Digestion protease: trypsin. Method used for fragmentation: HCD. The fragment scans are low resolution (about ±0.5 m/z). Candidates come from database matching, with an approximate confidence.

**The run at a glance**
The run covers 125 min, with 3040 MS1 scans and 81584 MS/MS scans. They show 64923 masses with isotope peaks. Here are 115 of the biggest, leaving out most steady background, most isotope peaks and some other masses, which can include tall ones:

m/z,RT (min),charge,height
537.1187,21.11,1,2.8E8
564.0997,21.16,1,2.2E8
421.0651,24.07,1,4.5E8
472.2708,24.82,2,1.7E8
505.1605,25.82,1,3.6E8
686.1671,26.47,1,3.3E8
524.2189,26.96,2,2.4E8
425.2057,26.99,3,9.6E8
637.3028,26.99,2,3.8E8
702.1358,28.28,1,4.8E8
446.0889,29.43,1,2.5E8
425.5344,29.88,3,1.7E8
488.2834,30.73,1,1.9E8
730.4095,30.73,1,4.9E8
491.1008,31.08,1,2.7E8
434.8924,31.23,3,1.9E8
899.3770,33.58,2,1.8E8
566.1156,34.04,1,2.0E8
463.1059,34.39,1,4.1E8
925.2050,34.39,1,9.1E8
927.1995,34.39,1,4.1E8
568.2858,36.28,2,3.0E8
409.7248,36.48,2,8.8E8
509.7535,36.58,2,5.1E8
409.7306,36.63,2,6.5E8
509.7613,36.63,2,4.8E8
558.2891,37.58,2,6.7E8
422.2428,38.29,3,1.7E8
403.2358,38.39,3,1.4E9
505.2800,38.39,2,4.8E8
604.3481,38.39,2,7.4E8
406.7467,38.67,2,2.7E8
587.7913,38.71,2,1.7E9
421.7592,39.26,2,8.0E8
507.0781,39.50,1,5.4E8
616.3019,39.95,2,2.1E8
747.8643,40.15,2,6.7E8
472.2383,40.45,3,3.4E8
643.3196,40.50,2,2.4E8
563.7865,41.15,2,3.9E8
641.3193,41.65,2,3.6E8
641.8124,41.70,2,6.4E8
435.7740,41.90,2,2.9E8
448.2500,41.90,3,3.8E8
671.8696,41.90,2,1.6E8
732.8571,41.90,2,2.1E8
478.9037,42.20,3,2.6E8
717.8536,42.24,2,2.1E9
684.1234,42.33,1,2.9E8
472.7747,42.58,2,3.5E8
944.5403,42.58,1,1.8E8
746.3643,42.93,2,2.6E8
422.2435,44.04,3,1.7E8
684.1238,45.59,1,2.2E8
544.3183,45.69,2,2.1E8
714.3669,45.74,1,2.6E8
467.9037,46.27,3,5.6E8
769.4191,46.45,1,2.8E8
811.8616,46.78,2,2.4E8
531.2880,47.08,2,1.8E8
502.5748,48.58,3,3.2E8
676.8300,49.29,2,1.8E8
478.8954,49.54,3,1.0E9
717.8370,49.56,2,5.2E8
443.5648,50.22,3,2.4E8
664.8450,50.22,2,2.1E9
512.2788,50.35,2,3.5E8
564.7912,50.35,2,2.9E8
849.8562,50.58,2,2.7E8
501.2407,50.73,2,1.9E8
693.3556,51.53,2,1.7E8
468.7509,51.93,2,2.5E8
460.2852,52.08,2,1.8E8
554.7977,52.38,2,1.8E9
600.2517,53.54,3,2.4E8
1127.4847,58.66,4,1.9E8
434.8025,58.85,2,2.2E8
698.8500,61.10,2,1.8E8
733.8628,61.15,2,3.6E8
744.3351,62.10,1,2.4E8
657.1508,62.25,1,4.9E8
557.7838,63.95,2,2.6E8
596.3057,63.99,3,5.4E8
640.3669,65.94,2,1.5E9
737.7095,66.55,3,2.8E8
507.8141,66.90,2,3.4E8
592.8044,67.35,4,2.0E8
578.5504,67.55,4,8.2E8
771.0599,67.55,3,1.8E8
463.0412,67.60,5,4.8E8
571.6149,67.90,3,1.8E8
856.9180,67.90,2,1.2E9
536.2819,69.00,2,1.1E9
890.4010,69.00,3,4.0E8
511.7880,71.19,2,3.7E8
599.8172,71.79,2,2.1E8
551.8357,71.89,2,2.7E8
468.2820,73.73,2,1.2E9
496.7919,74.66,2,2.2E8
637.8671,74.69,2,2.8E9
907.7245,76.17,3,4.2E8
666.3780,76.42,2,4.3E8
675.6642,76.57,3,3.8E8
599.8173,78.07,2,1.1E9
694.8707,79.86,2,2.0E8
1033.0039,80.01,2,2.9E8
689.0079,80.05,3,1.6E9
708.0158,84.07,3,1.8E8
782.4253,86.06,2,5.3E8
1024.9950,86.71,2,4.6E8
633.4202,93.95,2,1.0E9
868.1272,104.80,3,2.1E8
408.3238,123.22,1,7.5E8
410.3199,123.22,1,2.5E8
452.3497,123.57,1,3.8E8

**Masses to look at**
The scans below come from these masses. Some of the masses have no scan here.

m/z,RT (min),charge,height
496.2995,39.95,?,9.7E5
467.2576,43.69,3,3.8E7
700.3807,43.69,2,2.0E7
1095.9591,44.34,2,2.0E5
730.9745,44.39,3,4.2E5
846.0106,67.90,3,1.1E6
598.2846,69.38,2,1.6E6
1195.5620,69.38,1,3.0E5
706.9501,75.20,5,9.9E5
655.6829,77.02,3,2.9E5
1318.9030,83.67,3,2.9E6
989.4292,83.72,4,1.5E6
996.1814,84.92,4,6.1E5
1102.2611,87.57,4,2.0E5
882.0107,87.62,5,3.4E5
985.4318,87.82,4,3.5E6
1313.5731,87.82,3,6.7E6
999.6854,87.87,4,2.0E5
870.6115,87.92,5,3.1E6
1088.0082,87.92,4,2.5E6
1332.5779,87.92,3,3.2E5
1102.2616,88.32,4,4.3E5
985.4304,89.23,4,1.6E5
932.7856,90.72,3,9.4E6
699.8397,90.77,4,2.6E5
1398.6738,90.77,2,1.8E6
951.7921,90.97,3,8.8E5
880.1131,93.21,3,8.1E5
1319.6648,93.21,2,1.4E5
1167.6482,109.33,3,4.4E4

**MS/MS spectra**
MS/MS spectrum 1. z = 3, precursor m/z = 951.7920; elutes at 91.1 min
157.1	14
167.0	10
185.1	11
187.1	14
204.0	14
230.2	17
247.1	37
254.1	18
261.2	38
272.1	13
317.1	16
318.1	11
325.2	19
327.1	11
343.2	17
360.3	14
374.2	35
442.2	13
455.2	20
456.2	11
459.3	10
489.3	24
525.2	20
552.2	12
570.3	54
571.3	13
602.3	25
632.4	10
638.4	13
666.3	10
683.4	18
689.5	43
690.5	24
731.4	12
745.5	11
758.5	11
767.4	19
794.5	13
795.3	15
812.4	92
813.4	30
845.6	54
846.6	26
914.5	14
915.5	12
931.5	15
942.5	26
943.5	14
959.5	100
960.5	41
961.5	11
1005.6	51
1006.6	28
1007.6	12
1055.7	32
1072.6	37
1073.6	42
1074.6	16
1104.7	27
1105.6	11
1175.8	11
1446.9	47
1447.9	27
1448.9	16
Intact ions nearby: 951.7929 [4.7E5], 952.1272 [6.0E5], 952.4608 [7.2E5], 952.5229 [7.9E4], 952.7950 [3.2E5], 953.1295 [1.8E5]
Ranked matches:
1) (cam)-GPDQDIEFIYTAPSSAVC(cam)GVSLDIGGK (confidence 55%)
2) GPD(cam)QDIEFIYTAPSSAVC(cam)GVSLDIGGK (confidence 15%)
Peak annotations, taking the likeliest candidate: y3 at 261.2 | b3 at 327.1 | y4 at 374.2 | b4 at 455.2 | y5 at 489.3 | b5 at 570.3 | b5 isotope at 571.3 | y6 at 602.3 | b6-NH3 at 666.3 | b6 at 683.4 | y7 at 689.5 | y7 isotope at 690.5 | b7-H2O at 794.5 | b7-NH3 at 795.3 | b7 at 812.4 | b7 isotope at 813.4 | y9 at 845.6 | y9 isotope at 846.6 | b8-NH3 at 942.5 | b8-NH3 isotope at 943.5 | b8 at 959.5 | b8 isotope at 960.5 | y10 at 1005.6 | y10 isotope at 1006.6 | b9 at 1072.6 | y11 at 1104.7 | y11 isotope at 1105.6 | y12 at 1175.8 | y15 at 1446.9 | y15 isotope at 1447.9

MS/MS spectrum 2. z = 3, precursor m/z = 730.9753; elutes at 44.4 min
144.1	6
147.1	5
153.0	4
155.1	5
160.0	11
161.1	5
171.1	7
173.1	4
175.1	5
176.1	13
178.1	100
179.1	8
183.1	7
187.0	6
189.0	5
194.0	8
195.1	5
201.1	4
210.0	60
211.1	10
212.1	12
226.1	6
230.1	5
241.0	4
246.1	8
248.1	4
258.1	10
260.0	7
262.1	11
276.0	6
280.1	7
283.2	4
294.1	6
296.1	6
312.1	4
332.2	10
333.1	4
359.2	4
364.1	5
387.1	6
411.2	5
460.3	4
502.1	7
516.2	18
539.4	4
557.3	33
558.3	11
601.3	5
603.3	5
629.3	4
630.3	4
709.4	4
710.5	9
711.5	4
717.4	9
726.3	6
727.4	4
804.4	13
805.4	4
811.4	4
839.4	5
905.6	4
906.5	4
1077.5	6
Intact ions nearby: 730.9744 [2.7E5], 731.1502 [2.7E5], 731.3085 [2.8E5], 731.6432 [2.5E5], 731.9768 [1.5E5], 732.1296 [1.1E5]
Ranked matches:
1) PLPC(cam)EELC(cam)DGDTSC(cam)PQGQK (confidence 99%)
Peak annotations: y1 at 147.1 | a2 at 183.1 | y2-NH3 at 258.1 | y3 at 332.2 | y6++ at 359.2 | y4 at 460.3 | y5 at 557.3 | y5 isotope at 558.3 | y6 at 717.4 | b6 at 726.3 | b6 isotope at 727.4 | y7 at 804.4 | y7 isotope at 805.4 | b7 at 839.4 | y8 at 905.6 | y10 at 1077.5

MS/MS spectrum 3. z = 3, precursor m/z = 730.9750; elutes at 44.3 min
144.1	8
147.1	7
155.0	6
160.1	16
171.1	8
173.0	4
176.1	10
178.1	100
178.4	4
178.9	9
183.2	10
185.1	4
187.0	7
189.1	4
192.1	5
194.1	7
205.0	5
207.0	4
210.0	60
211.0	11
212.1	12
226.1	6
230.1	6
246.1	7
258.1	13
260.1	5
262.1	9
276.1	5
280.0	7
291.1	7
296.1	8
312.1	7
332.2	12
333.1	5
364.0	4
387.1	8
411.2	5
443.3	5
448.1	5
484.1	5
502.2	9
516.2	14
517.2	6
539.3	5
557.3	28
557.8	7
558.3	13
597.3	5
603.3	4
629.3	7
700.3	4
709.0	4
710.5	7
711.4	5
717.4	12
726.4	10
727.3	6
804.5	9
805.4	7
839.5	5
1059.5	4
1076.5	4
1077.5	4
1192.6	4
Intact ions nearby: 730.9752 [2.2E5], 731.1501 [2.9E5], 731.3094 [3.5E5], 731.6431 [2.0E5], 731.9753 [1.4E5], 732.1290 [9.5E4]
The same precursor as scan 2 and at about the same time. Recurring here: scan 2's b6, b7, y1, y3, y5, y6 and y7.
Ranked matches:
1) PLPC(cam)EELC(cam)DGDTSC(cam)PQGQK (confidence 99%)
Peak annotations: y1 at 147.1 | a2 at 183.2 | y2-NH3 at 258.1 | y3 at 332.2 | y4-NH3 at 443.3 | y9-H2O++ or y9-NH3++ at 502.2 | y5 at 557.3 | b9++ at 557.8 | b5 at 597.3 | y6-NH3 at 700.3 | y6 at 717.4 | b6 at 726.4 | b6 isotope at 727.3 | y7 at 804.5 | b7 at 839.5 | y11 at 1192.6

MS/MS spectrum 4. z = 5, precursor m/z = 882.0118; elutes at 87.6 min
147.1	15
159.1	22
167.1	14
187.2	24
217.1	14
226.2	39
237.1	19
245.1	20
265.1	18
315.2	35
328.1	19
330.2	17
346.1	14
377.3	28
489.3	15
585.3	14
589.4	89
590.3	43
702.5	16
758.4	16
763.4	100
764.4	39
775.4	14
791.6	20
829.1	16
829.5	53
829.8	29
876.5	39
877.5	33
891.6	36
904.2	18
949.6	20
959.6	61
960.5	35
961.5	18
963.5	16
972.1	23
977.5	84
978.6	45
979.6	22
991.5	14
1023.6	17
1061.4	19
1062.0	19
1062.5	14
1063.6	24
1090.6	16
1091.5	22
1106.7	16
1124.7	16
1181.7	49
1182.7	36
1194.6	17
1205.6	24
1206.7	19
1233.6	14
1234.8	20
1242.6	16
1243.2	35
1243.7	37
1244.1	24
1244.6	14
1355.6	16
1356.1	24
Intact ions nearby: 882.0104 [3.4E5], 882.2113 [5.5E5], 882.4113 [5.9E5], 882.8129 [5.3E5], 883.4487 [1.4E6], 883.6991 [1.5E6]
Ranked matches:
1) RPC(cam)FSDLTLDETYVPKPFDGESFTFH(cam)ADIC(cam)TLPDTEK (confidence 25%)
Peak annotations: y1 at 147.1 | a2 at 226.2 | b2-NH3 at 237.1 | y3 at 377.3 | b8++ at 489.3 | y5 at 589.4 | y5 isotope at 590.3 | y6 at 702.5 | b6 at 763.4 | b6 isotope at 764.4 | y21+++ at 829.1 | b7 at 876.5 | b8-H2O at 959.6 | b8-H2O isotope at 960.5 | y8 at 963.5 | b8 at 977.5 | b8 isotope at 978.6 | b9 at 1090.6 | b10 at 1205.6 | b10 isotope at 1206.7 | y21-H2O++ at 1233.6 | b21++ at 1234.8 | y21++ at 1242.6

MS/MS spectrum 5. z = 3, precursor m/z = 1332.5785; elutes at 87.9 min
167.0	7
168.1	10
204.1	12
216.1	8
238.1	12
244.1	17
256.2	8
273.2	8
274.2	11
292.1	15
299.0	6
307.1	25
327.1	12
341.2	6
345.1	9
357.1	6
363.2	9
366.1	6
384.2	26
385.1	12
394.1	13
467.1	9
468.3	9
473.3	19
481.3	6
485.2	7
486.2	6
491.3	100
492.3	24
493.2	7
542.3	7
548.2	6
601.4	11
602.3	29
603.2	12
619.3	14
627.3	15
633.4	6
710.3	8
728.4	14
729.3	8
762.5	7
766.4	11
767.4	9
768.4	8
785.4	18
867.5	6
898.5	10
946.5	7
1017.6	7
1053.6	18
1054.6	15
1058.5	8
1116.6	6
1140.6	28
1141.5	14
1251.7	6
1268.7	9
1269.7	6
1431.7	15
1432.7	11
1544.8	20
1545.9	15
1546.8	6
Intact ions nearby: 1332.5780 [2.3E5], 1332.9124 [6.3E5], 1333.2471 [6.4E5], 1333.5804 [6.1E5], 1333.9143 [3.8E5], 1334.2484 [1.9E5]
Ranked matches:
1) (cam)-ADPSAQTGIC(cam)MAVEGDNC(cam)VFDGVIYQSGETFQPSC(cam)K (confidence 70%)
Peak annotations: a2 at 216.1 | b2 at 244.1 | y2 at 307.1 | b3 at 341.2 | y3 at 394.1 | y4-H2O at 473.3 | b5-H2O at 481.3 | y4 at 491.3 | y4 isotope at 492.3 | y5-H2O at 601.4 | y5-NH3 at 602.3 | y5-NH3 isotope at 603.2 | y5 at 619.3 | b6 at 627.3 | b7-H2O at 710.3 | b7 at 728.4 | b7 isotope at 729.3 | y6 at 766.4 | b8 at 785.4 | y7 at 867.5 | b9 at 898.5 | b19++ at 1017.6 | y9 at 1053.6 | y9 isotope at 1054.6 | b10 at 1058.5 | y10 at 1140.6 | y10 isotope at 1141.5 | y11-NH3 at 1251.7 | y11 at 1268.7 | y11 isotope at 1269.7 | y12 at 1431.7 | y12 isotope at 1432.7 | y13 at 1544.8 | y13 isotope at 1545.9

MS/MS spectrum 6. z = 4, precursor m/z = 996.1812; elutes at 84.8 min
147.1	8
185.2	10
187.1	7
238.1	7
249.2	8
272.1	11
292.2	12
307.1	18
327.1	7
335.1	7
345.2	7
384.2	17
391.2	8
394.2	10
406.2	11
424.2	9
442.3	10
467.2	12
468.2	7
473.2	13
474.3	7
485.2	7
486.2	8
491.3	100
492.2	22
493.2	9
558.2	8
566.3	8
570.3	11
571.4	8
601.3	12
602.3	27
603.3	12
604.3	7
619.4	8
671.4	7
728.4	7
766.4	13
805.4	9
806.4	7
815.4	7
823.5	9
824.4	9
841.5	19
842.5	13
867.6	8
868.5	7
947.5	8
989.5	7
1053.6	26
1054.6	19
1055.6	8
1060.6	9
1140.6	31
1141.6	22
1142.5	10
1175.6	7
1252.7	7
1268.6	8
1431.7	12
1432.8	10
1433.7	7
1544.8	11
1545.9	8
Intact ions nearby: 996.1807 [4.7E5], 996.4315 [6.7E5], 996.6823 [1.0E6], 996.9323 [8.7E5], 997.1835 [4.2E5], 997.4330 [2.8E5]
Ranked matches: unknown

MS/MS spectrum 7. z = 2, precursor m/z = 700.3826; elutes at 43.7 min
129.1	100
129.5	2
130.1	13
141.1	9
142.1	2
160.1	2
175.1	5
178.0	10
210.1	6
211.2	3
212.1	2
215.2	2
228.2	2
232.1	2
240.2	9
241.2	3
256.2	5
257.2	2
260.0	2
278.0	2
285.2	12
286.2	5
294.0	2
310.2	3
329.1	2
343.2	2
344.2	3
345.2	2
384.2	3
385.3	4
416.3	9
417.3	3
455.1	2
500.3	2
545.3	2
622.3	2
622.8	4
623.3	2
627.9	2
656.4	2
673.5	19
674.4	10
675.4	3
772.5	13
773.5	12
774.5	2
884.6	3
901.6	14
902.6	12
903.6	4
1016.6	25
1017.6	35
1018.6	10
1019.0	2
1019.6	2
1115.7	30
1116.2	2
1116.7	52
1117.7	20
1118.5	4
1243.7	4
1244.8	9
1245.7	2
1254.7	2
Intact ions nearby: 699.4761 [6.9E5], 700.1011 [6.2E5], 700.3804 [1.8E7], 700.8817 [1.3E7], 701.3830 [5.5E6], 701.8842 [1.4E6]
Ranked matches:
1) (cam)-VKVDEVGAEALGR (confidence 85%)
Peak annotations: a1 at 129.1 | y1 at 175.1 | y2-NH3 at 215.2 | b2 at 285.2 | y4 at 416.3 | y4 isotope at 417.3 | y5 at 545.3 | y7 at 673.5 | y7 isotope at 674.4 | y8 at 772.5 | y9-NH3 at 884.6 | y9 at 901.6 | y10 at 1016.6 | y11 at 1115.7 | y12 at 1243.7

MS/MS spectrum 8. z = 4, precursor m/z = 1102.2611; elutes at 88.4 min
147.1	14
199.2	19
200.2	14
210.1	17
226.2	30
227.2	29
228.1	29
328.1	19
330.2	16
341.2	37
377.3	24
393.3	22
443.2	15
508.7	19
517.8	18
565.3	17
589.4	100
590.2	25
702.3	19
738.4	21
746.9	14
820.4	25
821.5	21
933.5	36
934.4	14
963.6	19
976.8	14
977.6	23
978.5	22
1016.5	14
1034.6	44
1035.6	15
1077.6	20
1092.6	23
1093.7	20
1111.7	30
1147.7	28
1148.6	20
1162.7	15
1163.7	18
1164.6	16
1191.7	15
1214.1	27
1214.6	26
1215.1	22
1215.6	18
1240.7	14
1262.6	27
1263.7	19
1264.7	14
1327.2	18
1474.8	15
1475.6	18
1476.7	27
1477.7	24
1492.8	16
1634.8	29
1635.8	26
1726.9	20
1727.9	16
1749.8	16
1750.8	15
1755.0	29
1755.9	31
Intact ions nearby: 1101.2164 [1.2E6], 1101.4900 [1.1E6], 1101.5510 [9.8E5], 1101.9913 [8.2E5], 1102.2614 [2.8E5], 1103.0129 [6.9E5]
Ranked matches:
1) (cam)-RPC(cam)FSDLTLDETYVPKPFDGESFTFHADIC(cam)TLPDTEK (confidence 20%)
2) RPC(cam)FSD(cam)LTLDETYVPKPFDGESFTFHADIC(cam)TLPDTEK (confidence 10%)
Peak annotations, taking the likeliest candidate: y1 at 147.1 | y3 at 377.3 | b8++ at 517.8 | y5 at 589.4 | y5 isotope at 590.2 | y6 at 702.3 | b12++ at 746.9 | b6 at 820.4 | b7 at 933.5 | b7 isotope at 934.4 | y8 at 963.6 | b8-H2O at 1016.5 | b8 or y18++ at 1034.6 | b9 at 1147.7 | b9 isotope at 1148.6 | y10 at 1191.7 | y21++ at 1214.1 | b10 or y11 at 1262.6 | b12-H2O at 1474.8 | b12 at 1492.8 | a14 at 1726.9 | b14 at 1755.0 | b14 isotope at 1755.9

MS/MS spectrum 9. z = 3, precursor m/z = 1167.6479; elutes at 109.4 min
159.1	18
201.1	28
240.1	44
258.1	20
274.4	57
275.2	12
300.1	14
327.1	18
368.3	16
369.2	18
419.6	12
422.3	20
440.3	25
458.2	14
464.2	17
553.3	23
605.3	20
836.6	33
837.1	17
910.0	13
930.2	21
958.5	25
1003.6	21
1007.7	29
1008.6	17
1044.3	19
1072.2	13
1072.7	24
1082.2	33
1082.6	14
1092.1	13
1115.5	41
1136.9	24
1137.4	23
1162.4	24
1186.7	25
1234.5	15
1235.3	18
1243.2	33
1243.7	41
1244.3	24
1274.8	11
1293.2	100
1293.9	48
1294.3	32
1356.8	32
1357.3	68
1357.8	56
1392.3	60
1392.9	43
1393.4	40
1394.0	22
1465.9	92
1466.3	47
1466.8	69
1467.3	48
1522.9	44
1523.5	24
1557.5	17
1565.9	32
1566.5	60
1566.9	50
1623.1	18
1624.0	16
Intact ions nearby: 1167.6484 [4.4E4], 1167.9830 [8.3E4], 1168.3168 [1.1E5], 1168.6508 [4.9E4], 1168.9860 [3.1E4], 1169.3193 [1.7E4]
Ranked matches:
1) ASVISLFAKVNVEEVGGEALGRLLVVYPWTQR (confidence 45%)
2) ASVLSLFAKVNVEEVGGEALGRLLVVYPWTQR (confidence 45%)
Peak annotations, taking the likeliest candidate: b3-H2O at 240.1 | b3 at 258.1 | b5-H2O at 440.3 | b5 at 458.2 | b6-H2O at 553.3 | y14++ at 836.6 | y17++ at 958.5 | y18++ or b20++ at 1007.7 | y28+++ at 1044.3 | y19++ at 1072.2 | y29+++ at 1082.2 | y20++ at 1136.9 | y22++ at 1243.2 | y10 at 1274.8 | y24++ at 1356.8 | y25++ at 1392.3 | y26++ at 1465.9 | y28++ at 1565.9

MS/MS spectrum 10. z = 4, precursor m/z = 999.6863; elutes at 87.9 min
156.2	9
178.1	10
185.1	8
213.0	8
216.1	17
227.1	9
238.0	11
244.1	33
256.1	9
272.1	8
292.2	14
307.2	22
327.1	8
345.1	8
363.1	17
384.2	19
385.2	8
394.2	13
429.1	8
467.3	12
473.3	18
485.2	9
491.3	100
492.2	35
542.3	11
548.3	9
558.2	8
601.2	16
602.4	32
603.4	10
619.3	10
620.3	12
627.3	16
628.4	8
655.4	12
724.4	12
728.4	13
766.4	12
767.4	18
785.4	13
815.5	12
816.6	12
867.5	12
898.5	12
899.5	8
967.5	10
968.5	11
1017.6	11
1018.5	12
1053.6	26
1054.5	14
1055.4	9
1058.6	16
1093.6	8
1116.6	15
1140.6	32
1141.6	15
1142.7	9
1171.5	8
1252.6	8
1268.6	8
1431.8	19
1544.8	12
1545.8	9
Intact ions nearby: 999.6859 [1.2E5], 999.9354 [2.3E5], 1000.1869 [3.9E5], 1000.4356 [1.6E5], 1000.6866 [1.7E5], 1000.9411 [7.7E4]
Ranked matches:
1) (cam)-ADPSAQTGIC(cam)MAVEGDNC(cam)VFDGVIYQSGETFQPSC(cam)K (confidence 65%)
2) AD(cam)PSAQTGIC(cam)MAVEGDNC(cam)VFDGVIYQSGETFQPSC(cam)K (confidence 5%)
Peak annotations, taking the likeliest candidate: a2 at 216.1 | b2 at 244.1 | y2 at 307.2 | y3 at 394.2 | y4-H2O at 473.3 | y4 at 491.3 | y4 isotope at 492.2 | y5-NH3 at 602.4 | y5-NH3 isotope at 603.4 | y5 at 619.3 | b6 at 627.3 | b6 isotope at 628.4 | b7 at 728.4 | y6 at 766.4 | b8-H2O at 767.4 | b8 at 785.4 | y7 at 867.5 | b9 at 898.5 | b9 isotope at 899.5 | b19++ at 1017.6 | y9 at 1053.6 | y9 isotope at 1054.5 | b10 at 1058.6 | y10 at 1140.6 | y10 isotope at 1141.6 | b11-H2O at 1171.5 | y11 at 1268.6 | y12 at 1431.8 | y13 at 1544.8

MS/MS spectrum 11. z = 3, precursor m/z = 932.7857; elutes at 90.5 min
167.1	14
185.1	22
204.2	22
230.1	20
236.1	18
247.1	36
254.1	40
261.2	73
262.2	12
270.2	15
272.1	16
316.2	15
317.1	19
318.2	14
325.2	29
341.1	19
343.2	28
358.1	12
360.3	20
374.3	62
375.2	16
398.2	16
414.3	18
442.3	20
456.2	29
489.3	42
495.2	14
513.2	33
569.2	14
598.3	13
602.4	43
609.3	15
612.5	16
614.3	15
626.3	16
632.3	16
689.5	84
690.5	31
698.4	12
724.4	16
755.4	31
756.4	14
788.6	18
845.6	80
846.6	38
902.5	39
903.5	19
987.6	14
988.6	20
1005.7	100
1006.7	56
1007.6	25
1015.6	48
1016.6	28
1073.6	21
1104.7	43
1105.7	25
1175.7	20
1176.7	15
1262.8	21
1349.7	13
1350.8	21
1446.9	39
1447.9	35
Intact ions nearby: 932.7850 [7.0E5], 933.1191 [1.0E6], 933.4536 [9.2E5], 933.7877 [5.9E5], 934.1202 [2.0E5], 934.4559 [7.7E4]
Ranked matches:
1) GPDQDIEFIYTAPSSAVC(cam)GVSLDIGGK (confidence 99%)
Peak annotations: y2 at 204.2 | y3 at 261.2 | b3 at 270.2 | y4 at 374.3 | y4 isotope at 375.2 | b4 at 398.2 | y5 at 489.3 | b5-H2O at 495.2 | b5 at 513.2 | a6 at 598.3 | y6 at 602.4 | b6-NH3 at 609.3 | b6 at 626.3 | y13++ at 632.3 | y7 at 689.5 | y7 isotope at 690.5 | b7 at 755.4 | b7 isotope at 756.4 | y8 at 788.6 | y9 at 845.6 | y9 isotope at 846.6 | b8 at 902.5 | b8 isotope at 903.5 | y10-H2O or a9 at 987.6 | y10-NH3 at 988.6 | y10 at 1005.7 | y10 isotope at 1006.7 | b9 at 1015.6 | b9 isotope at 1016.6 | y11 at 1104.7 | y11 isotope at 1105.7 | y12 at 1175.7 | y12 isotope at 1176.7 | y13 at 1262.8 | y14 at 1349.7 | b12 at 1350.8 | y15 at 1446.9 | y15 isotope at 1447.9

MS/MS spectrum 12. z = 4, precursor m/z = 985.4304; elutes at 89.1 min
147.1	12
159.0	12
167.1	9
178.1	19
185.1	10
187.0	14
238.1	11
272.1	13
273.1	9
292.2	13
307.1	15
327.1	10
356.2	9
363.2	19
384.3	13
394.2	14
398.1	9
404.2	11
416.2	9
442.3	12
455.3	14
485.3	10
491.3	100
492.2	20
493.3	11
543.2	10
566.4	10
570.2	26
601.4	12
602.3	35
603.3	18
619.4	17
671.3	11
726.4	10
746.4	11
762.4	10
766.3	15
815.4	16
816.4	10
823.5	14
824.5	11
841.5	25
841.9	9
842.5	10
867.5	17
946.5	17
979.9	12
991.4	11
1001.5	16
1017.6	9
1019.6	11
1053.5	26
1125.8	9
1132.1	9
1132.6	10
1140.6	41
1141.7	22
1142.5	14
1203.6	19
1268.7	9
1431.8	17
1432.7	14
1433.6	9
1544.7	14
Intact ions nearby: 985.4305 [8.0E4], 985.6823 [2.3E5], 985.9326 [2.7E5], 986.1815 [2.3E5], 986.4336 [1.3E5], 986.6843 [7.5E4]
Ranked matches:
1) ADPSAQTGIC(cam)MAVEGDNC(cam)VFDGVIYQSGETFQPSC(cam)K (confidence 99%)
Peak annotations: y1 at 147.1 | b2 at 187.0 | y2 at 307.1 | y3 at 394.2 | b5 at 442.3 | y4 at 491.3 | y4 isotope at 492.2 | b6 at 570.2 | y5-H2O at 601.4 | y5-NH3 or b12++ at 602.3 | y5 at 619.4 | b7 at 671.3 | y6 at 766.3 | b9-H2O at 823.5 | b9 at 841.5 | y7 at 867.5 | b19-H2O++ at 979.9 | b10 at 1001.5 | y9 at 1053.5 | b11 at 1132.6 | y10 at 1140.6 | y10 isotope at 1141.7 | b12 at 1203.6 | y11 at 1268.7 | y12 or b14 at 1431.8 | y13 at 1544.7

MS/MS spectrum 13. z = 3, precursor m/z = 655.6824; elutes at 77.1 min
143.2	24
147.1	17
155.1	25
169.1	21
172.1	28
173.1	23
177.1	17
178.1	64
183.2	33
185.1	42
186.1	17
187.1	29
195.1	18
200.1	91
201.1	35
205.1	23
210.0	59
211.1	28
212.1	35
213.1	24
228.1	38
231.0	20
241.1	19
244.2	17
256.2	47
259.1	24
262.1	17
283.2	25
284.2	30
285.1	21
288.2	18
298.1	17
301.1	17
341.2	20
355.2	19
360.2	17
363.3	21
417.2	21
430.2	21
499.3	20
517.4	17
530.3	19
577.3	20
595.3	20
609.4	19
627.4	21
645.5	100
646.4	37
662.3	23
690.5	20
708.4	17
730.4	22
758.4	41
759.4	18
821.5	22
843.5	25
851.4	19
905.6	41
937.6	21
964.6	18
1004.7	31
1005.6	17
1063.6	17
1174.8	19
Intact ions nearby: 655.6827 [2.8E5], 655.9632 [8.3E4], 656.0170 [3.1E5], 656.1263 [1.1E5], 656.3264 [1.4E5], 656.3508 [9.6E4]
Ranked matches:
1) NLGFTEEGIVFLPK(cam)TDK (confidence 70%)
Peak annotations: y1 at 147.1 | a2 at 200.1 | b2 at 228.1 | y2-H2O at 244.2 | y2 at 262.1 | y3 at 363.3 | y5-H2O at 627.4 | y5 at 645.5 | y5 isotope at 646.4 | b6 at 662.3 | y6 at 758.4 | y6 isotope at 759.4 | b15-H2O++ at 843.5 | y7 at 905.6 | y8 at 1004.7 | y8 isotope at 1005.6 | y10 at 1174.8

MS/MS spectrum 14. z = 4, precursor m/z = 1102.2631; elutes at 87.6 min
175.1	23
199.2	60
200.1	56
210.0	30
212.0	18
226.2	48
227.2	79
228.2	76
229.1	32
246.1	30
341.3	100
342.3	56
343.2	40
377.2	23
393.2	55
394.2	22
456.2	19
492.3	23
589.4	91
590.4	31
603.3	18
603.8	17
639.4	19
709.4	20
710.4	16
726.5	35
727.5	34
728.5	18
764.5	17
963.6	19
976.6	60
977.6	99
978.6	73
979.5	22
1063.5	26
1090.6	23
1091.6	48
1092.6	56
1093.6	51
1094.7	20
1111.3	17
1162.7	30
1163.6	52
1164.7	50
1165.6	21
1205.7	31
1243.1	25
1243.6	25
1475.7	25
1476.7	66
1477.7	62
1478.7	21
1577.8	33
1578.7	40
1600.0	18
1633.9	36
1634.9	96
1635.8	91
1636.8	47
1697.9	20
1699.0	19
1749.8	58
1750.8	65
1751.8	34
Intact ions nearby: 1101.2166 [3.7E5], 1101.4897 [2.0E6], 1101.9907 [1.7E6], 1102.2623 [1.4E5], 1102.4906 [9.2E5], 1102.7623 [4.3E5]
Ranked matches: unknown

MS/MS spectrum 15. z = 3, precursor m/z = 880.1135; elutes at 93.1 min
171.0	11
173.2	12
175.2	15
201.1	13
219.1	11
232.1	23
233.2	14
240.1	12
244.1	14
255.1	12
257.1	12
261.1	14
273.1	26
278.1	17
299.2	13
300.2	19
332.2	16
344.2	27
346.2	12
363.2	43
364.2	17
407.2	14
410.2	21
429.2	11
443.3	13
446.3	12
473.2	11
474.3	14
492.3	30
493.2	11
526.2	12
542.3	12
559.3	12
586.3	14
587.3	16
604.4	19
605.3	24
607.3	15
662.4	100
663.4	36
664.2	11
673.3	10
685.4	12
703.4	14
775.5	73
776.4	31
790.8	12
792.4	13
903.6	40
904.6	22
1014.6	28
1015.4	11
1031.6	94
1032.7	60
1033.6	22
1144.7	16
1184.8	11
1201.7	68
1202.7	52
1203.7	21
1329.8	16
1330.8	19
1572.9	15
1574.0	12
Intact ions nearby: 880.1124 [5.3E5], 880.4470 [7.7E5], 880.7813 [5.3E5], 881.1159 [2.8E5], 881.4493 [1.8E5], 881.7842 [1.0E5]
Ranked matches:
1) GSQAFLVSIYNEQGIQQIGLEMGR (confidence 99%)
Peak annotations: y1 at 175.2 | y2 at 232.1 | b3-H2O at 255.1 | b3 at 273.1 | b4 at 344.2 | y3-NH3 at 346.2 | y3 at 363.2 | b5-H2O at 473.2 | b5-NH3 or y4-H2O at 474.3 | y4 at 492.3 | y4 isotope at 493.2 | b6-H2O at 586.3 | b6-NH3 or y5-H2O at 587.3 | b6 at 604.4 | y5 at 605.3 | y6 at 662.4 | y6 isotope at 663.4 | b7-H2O at 685.4 | b7 at 703.4 | y7 at 775.5 | y7 isotope at 776.4 | b9 or y8 at 903.6 | y9-NH3 at 1014.6 | y9 at 1031.6 | y9 isotope at 1032.7 | y10 at 1144.7 | y11 at 1201.7 | y11 isotope at 1202.7 | y12 at 1329.8 | y14 at 1572.9 | y14 isotope at 1574.0

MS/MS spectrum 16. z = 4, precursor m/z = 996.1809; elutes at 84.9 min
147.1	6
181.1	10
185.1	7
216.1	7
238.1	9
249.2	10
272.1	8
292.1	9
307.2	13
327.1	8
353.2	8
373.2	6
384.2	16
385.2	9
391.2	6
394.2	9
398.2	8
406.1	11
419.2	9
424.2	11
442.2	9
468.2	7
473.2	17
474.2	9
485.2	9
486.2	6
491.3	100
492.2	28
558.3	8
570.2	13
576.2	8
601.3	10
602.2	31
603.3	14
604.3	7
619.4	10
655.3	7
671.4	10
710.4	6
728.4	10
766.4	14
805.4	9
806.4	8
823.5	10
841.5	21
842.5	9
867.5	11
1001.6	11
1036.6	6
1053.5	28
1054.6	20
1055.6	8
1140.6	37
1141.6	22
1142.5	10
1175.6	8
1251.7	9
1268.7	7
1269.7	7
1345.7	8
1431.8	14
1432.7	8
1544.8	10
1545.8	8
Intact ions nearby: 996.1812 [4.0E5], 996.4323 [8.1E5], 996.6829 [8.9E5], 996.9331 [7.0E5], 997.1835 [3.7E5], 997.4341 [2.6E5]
Ranked matches: unknown

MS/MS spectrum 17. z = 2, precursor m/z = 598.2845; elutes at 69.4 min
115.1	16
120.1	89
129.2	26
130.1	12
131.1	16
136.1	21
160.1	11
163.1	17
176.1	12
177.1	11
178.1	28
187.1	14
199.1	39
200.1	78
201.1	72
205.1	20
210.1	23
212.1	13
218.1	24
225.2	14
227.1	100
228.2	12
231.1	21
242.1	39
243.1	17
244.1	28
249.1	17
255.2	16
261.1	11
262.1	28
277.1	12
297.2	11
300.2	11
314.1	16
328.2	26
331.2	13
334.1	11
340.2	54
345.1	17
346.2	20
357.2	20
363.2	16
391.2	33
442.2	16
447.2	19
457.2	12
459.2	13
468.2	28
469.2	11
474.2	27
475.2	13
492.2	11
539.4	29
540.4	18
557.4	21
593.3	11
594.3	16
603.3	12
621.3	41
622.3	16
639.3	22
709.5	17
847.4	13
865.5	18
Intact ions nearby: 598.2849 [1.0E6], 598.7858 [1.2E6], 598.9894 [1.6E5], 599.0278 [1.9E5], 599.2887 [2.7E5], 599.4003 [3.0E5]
Ranked matches:
1) FGGEFTPELQA (confidence 95%)
Peak annotations: b2-H2O at 187.1 | y2-H2O at 200.1 | b2 at 205.1 | y2 at 218.1 | b3-H2O at 244.1 | b3 at 262.1 | y3 at 331.2 | a4 at 363.2 | b4 at 391.2 | y4-H2O at 442.2 | y5 at 557.4 | b6-H2O at 621.3 | b6-H2O isotope at 622.3 | b6 at 639.3 | b8-H2O at 847.4 | b8 at 865.5

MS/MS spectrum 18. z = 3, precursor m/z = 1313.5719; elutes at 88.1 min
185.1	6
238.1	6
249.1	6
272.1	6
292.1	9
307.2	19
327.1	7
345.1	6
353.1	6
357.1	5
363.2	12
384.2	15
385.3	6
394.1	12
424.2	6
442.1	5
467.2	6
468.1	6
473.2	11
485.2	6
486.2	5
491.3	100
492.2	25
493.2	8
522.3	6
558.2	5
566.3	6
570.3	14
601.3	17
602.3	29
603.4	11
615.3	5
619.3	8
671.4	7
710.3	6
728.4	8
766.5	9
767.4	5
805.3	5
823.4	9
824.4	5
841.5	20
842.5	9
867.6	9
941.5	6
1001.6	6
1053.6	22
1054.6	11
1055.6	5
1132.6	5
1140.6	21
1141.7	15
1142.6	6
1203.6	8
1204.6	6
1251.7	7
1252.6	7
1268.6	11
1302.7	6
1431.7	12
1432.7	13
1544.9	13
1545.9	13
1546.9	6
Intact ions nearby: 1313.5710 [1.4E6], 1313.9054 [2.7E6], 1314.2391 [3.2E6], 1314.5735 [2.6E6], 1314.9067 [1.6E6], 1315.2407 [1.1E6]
The same neutral mass as scan 12, at another charge. The peaks in common include that scan's y4, y5, y6, y7, y9, y10, y11 and y13.
Ranked matches:
1) ADPSAQTGIC(cam)MAVEGDNC(cam)VFDGVIYQSGETFQPSC(cam)K (confidence 99%)
Peak annotations: y2 at 307.2 | b4-H2O at 353.1 | y3 at 394.1 | b5-H2O at 424.2 | b5 at 442.1 | y4-H2O at 473.2 | y4 at 491.3 | y4 isotope at 492.2 | b6 at 570.3 | y5-H2O at 601.3 | y5-NH3 or b12++ at 602.3 | y5 at 619.3 | b7 at 671.4 | b8-H2O at 710.3 | b8 at 728.4 | y6 at 766.5 | y6 isotope at 767.4 | b9-H2O at 823.4 | b9 at 841.5 | b9 isotope at 842.5 | y7 at 867.6 | b10 at 1001.6 | y9 at 1053.6 | y9 isotope at 1054.6 | b11 at 1132.6 | y10 at 1140.6 | y10 isotope at 1141.7 | b12 at 1203.6 | b12 isotope at 1204.6 | y11-NH3 at 1251.7 | y11-NH3 isotope at 1252.6 | y11 at 1268.6 | b13 at 1302.7 | y12 or b14 at 1431.7 | y13 at 1544.9 | y13 isotope at 1545.9

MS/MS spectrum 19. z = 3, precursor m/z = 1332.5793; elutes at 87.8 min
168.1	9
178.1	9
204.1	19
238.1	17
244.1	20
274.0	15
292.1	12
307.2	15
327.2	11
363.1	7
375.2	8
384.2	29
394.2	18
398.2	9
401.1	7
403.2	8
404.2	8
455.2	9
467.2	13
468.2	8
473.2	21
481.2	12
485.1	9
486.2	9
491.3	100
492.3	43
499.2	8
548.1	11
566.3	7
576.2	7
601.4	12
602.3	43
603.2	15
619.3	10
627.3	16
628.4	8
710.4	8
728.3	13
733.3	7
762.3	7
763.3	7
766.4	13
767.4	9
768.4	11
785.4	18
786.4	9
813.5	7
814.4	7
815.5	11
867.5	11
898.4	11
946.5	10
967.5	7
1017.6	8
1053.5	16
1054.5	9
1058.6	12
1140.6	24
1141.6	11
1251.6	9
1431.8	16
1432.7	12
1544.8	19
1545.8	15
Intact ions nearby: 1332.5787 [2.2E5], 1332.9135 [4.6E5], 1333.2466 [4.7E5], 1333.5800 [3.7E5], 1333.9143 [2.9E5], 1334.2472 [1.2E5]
Relative to scan 18, this peptide measures about 57.02 Da heavier. The peaks in common include that scan's y3, y4, y5, y6, y7, y9, y10 and y13. Shifted by that mass: scan 18's b5 to 499.2, b6 to 627.3, b7 to 728.3, b8 to 785.4, b9 to 898.4.
Ranked matches:
1) (cam)-ADPSAQTGIC(cam)MAVEGDNC(cam)VFDGVIYQSGETFQPSC(cam)K (confidence 70%)
Peak annotations: b2 at 244.1 | y2 at 307.2 | y3 at 394.2 | y4-H2O at 473.2 | y4 at 491.3 | y4 isotope at 492.3 | b5 at 499.2 | y5-H2O at 601.4 | y5-NH3 at 602.3 | y5-NH3 isotope at 603.2 | y5 at 619.3 | b6 at 627.3 | b6 isotope at 628.4 | b7-H2O at 710.4 | b7 at 728.3 | y6 at 766.4 | b8-NH3 at 768.4 | b8 at 785.4 | b8 isotope at 786.4 | y14-H2O++ at 813.5 | y7 at 867.5 | b9 at 898.4 | b19++ at 1017.6 | y9 at 1053.5 | y9 isotope at 1054.5 | b10 at 1058.6 | y10 at 1140.6 | y10 isotope at 1141.6 | y11-NH3 at 1251.6 | y12 at 1431.8 | y12 isotope at 1432.7 | y13 at 1544.8

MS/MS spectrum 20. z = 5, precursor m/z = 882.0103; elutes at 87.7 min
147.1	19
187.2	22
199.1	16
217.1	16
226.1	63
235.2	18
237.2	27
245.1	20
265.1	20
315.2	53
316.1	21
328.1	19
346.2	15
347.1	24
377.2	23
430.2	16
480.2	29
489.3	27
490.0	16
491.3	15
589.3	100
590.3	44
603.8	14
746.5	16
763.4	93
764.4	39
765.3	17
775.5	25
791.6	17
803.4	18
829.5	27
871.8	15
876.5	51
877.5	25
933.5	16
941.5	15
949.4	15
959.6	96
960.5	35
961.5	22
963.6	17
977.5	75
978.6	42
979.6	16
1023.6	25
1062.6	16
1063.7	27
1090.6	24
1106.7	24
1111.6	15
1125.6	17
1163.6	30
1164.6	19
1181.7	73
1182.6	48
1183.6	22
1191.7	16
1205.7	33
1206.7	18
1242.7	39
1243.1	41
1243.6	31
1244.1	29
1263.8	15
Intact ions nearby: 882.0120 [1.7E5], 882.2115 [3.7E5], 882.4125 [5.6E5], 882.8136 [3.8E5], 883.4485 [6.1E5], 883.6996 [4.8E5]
Ranked matches:
1) RPC(cam)FSDLTLDETYVPKPFDGE(cam)SFTFHADIC(cam)TLPDTEK (confidence 15%)
2) RPC(cam)FSDLTLDETYVPKPFDGESFTFH(cam)ADIC(cam)TLPDTEK (confidence 10%)
3) RPC(cam)FSDLTLDETYVPKPFD(cam)GESFTFHADIC(cam)TLPDTEK (confidence 5%)
Peak annotations, taking the likeliest candidate: y1 at 147.1 | a2 at 226.1 | b2-NH3 at 237.2 | y3 at 377.2 | b8++ at 489.3 | y5 at 589.3 | y5 isotope at 590.3 | b6 at 763.4 | b6 isotope at 764.4 | y7 at 803.4 | y22+++ or b22+++ at 871.8 | b7 at 876.5 | b7 isotope at 877.5 | b8-H2O at 959.6 | b8-H2O isotope at 960.5 | y8 at 963.6 | b8 at 977.5 | b8 isotope at 978.6 | b9 at 1090.6 | y10 at 1191.7 | b10 at 1205.7 | b10 isotope at 1206.7 | y21++ at 1242.7

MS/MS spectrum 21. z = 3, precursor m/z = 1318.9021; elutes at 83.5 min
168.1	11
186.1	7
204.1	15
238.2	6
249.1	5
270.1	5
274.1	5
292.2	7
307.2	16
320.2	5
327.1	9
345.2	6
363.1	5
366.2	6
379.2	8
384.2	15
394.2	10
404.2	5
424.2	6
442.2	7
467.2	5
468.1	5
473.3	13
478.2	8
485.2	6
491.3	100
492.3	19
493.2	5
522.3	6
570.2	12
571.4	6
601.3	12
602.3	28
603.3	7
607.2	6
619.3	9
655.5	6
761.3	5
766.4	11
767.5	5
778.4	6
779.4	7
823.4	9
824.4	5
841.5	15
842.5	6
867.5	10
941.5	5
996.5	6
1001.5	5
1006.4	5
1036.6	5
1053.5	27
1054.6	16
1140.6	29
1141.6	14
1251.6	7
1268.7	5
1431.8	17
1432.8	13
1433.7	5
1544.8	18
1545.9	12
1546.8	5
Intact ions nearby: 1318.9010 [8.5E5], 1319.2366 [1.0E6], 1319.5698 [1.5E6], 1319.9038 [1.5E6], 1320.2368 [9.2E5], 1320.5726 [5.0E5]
Compared with scan 18, this peptide measures about 15.99 Da heavier. Shared peaks include scan 18's y3, y4, y5, y6, y7, y9, y10 and y11.
Ranked matches:
1) ADPSAQTGIC(cam)M(ox)AVEGDNC(cam)VFDGVIYQSGETFQPSC(cam)K (confidence 90%)
Peak annotations: y2 at 307.2 | y6++ at 384.2 | y3 at 394.2 | b5-H2O at 424.2 | b5 at 442.2 | y4-H2O at 473.3 | y4 at 491.3 | y4 isotope at 492.3 | b6 at 570.2 | b6 isotope at 571.4 | y5-H2O at 601.3 | y5-NH3 at 602.3 | y5-NH3 isotope at 603.3 | y5 at 619.3 | y6 at 766.4 | y6 isotope at 767.5 | b9-H2O at 823.4 | b9 at 841.5 | b9 isotope at 842.5 | y7 at 867.5 | y8 at 996.5 | b10 at 1001.5 | y9-NH3 at 1036.6 | y9 at 1053.5 | y9 isotope at 1054.6 | y10 at 1140.6 | y10 isotope at 1141.6 | y11-NH3 at 1251.6 | y11 at 1268.7 | y12 at 1431.8 | y12 isotope at 1432.8 | y13 or b29++ at 1544.8

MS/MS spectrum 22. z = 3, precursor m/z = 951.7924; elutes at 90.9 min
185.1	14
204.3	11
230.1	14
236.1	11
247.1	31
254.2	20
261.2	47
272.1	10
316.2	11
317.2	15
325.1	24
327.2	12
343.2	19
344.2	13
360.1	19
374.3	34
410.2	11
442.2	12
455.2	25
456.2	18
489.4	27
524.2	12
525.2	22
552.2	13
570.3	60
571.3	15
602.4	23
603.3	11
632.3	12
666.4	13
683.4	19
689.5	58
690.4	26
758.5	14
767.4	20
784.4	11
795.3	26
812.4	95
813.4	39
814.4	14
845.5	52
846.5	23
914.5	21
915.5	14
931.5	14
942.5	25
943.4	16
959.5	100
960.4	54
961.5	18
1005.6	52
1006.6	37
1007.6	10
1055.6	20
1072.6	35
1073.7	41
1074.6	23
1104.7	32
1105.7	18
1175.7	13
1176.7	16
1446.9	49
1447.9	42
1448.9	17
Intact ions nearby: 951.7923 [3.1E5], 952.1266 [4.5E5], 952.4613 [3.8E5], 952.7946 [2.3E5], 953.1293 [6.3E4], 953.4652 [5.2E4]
Compared with scan 11, the neutral mass is about 57.02 Da heavier. The peaks in common include that scan's y6, y7, y9, y10, y11, y12, y13++ and y15. Shifted by that mass: that scan's b3 to 327.2, b4 to 455.2, b5 to 570.3, b6 to 683.4, b7 to 812.4.
Ranked matches:
1) (cam)-GPDQDIEFIYTAPSSAVC(cam)GVSLDIGGK (confidence 60%)
2) GPD(cam)QDIEFIYTAPSSAVC(cam)GVSLDIGGK (confidence 15%)
Peak annotations, taking the likeliest candidate: y2 at 204.3 | y3 at 261.2 | b3 at 327.2 | y4 at 374.3 | b4 at 455.2 | y5 at 489.4 | b5-H2O at 552.2 | b5 at 570.3 | b5 isotope at 571.3 | y6 at 602.4 | y6 isotope at 603.3 | y13++ at 632.3 | b6-NH3 or y14-H2O++ at 666.4 | b6 at 683.4 | y7 at 689.5 | y7 isotope at 690.4 | b7-NH3 at 795.3 | b7 at 812.4 | b7 isotope at 813.4 | y9 at 845.5 | y9 isotope at 846.5 | a8 at 931.5 | b8-NH3 at 942.5 | b8-NH3 isotope at 943.4 | b8 at 959.5 | b8 isotope at 960.4 | y10 at 1005.6 | y10 isotope at 1006.6 | b9-NH3 at 1055.6 | b9 at 1072.6 | y11 at 1104.7 | y11 isotope at 1105.7 | y12 at 1175.7 | y15 at 1446.9 | y15 isotope at 1447.9

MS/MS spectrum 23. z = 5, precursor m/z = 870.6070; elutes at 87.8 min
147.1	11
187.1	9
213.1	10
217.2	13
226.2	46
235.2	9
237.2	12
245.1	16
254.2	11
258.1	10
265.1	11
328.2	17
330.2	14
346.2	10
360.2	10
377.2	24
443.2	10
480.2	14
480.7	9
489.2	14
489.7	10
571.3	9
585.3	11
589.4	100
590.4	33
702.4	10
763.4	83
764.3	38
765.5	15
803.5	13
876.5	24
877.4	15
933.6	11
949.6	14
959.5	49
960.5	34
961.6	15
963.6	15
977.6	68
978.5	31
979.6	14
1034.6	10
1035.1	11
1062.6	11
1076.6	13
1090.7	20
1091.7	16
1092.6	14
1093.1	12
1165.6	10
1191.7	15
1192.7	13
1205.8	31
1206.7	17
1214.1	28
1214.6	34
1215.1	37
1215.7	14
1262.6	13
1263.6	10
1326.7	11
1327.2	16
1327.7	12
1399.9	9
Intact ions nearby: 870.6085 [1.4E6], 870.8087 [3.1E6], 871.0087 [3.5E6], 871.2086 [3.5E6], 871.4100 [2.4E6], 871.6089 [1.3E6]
Ranked matches:
1) RPC(cam)FSDLTLDETYVPKPFDGESFTFHADIC(cam)TLPDTEK (confidence 99%)
Peak annotations: y1 at 147.1 | a2 at 226.2 | b2 at 254.2 | y3 at 377.2 | y5-H2O at 571.3 | y5 at 589.4 | y5 isotope at 590.4 | y6 at 702.4 | b6 at 763.4 | b6 isotope at 764.3 | y7 at 803.5 | b7 at 876.5 | b7 isotope at 877.4 | a8 at 949.6 | b8-H2O at 959.5 | b8-H2O isotope at 960.5 | y8 at 963.6 | b8 at 977.6 | b8 isotope at 978.5 | y18++ at 1034.6 | a9 at 1062.6 | y9 at 1076.6 | b9 at 1090.7 | b9 isotope at 1091.7 | y20++ at 1165.6 | y10 at 1191.7 | y10 isotope at 1192.7 | b10 at 1205.8 | b10 isotope at 1206.7 | y21++ at 1214.1 | y11 at 1262.6 | y11 isotope at 1263.6 | y23++ at 1326.7 | y12 at 1399.9

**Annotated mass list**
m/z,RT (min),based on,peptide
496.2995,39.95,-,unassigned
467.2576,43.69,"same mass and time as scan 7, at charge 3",(cam)-VKVDEVGAEALGR
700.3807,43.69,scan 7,(cam)-VKVDEVGAEALGR
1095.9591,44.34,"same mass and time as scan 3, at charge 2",PLPC(cam)EELC(cam)DGDTSC(cam)PQGQK
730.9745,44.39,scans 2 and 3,PLPC(cam)EELC(cam)DGDTSC(cam)PQGQK
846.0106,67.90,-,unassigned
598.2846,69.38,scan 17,FGGEFTPELQA
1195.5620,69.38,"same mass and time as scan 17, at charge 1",FGGEFTPELQA
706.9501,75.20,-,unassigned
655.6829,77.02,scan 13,NLGFTEEGIVFLPK(cam)TDK (uncertain)
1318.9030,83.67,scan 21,ADPSAQTGIC(cam)M(ox)AVEGDNC(cam)VFDGVIYQSGETFQPSC(cam)K
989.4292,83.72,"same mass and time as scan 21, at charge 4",ADPSAQTGIC(cam)M(ox)AVEGDNC(cam)VFDGVIYQSGETFQPSC(cam)K
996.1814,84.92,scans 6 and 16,unassigned
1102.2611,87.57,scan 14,unassigned
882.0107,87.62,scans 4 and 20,RPC(cam)FSDLTLDETYVPKPFDGESFTFH(cam)ADIC(cam)TLPDTEK (only a guess)
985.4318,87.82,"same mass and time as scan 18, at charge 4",ADPSAQTGIC(cam)MAVEGDNC(cam)VFDGVIYQSGETFQPSC(cam)K
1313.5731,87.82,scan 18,ADPSAQTGIC(cam)MAVEGDNC(cam)VFDGVIYQSGETFQPSC(cam)K
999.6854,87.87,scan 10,(cam)-ADPSAQTGIC(cam)MAVEGDNC(cam)VFDGVIYQSGETFQPSC(cam)K (uncertain)
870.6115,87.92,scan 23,RPC(cam)FSDLTLDETYVPKPFDGESFTFHADIC(cam)TLPDTEK
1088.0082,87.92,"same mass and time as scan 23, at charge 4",RPC(cam)FSDLTLDETYVPKPFDGESFTFHADIC(cam)TLPDTEK
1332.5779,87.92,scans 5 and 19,(cam)-ADPSAQTGIC(cam)MAVEGDNC(cam)VFDGVIYQSGETFQPSC(cam)K (uncertain)
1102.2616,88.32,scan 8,(cam)-RPC(cam)FSDLTLDETYVPKPFDGESFTFHADIC(cam)TLPDTEK (only a guess)
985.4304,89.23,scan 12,ADPSAQTGIC(cam)MAVEGDNC(cam)VFDGVIYQSGETFQPSC(cam)K
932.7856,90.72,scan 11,GPDQDIEFIYTAPSSAVC(cam)GVSLDIGGK
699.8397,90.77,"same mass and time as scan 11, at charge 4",GPDQDIEFIYTAPSSAVC(cam)GVSLDIGGK
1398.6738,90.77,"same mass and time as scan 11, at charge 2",GPDQDIEFIYTAPSSAVC(cam)GVSLDIGGK
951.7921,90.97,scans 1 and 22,(cam)-GPDQDIEFIYTAPSSAVC(cam)GVSLDIGGK (uncertain)
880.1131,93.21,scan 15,GSQAFLVSIYNEQGIQQIGLEMGR
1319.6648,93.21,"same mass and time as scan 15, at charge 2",GSQAFLVSIYNEQGIQQIGLEMGR
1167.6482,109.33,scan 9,ASVISLFAKVNVEEVGGEALGRLLVVYPWTQR (I or L uncertain)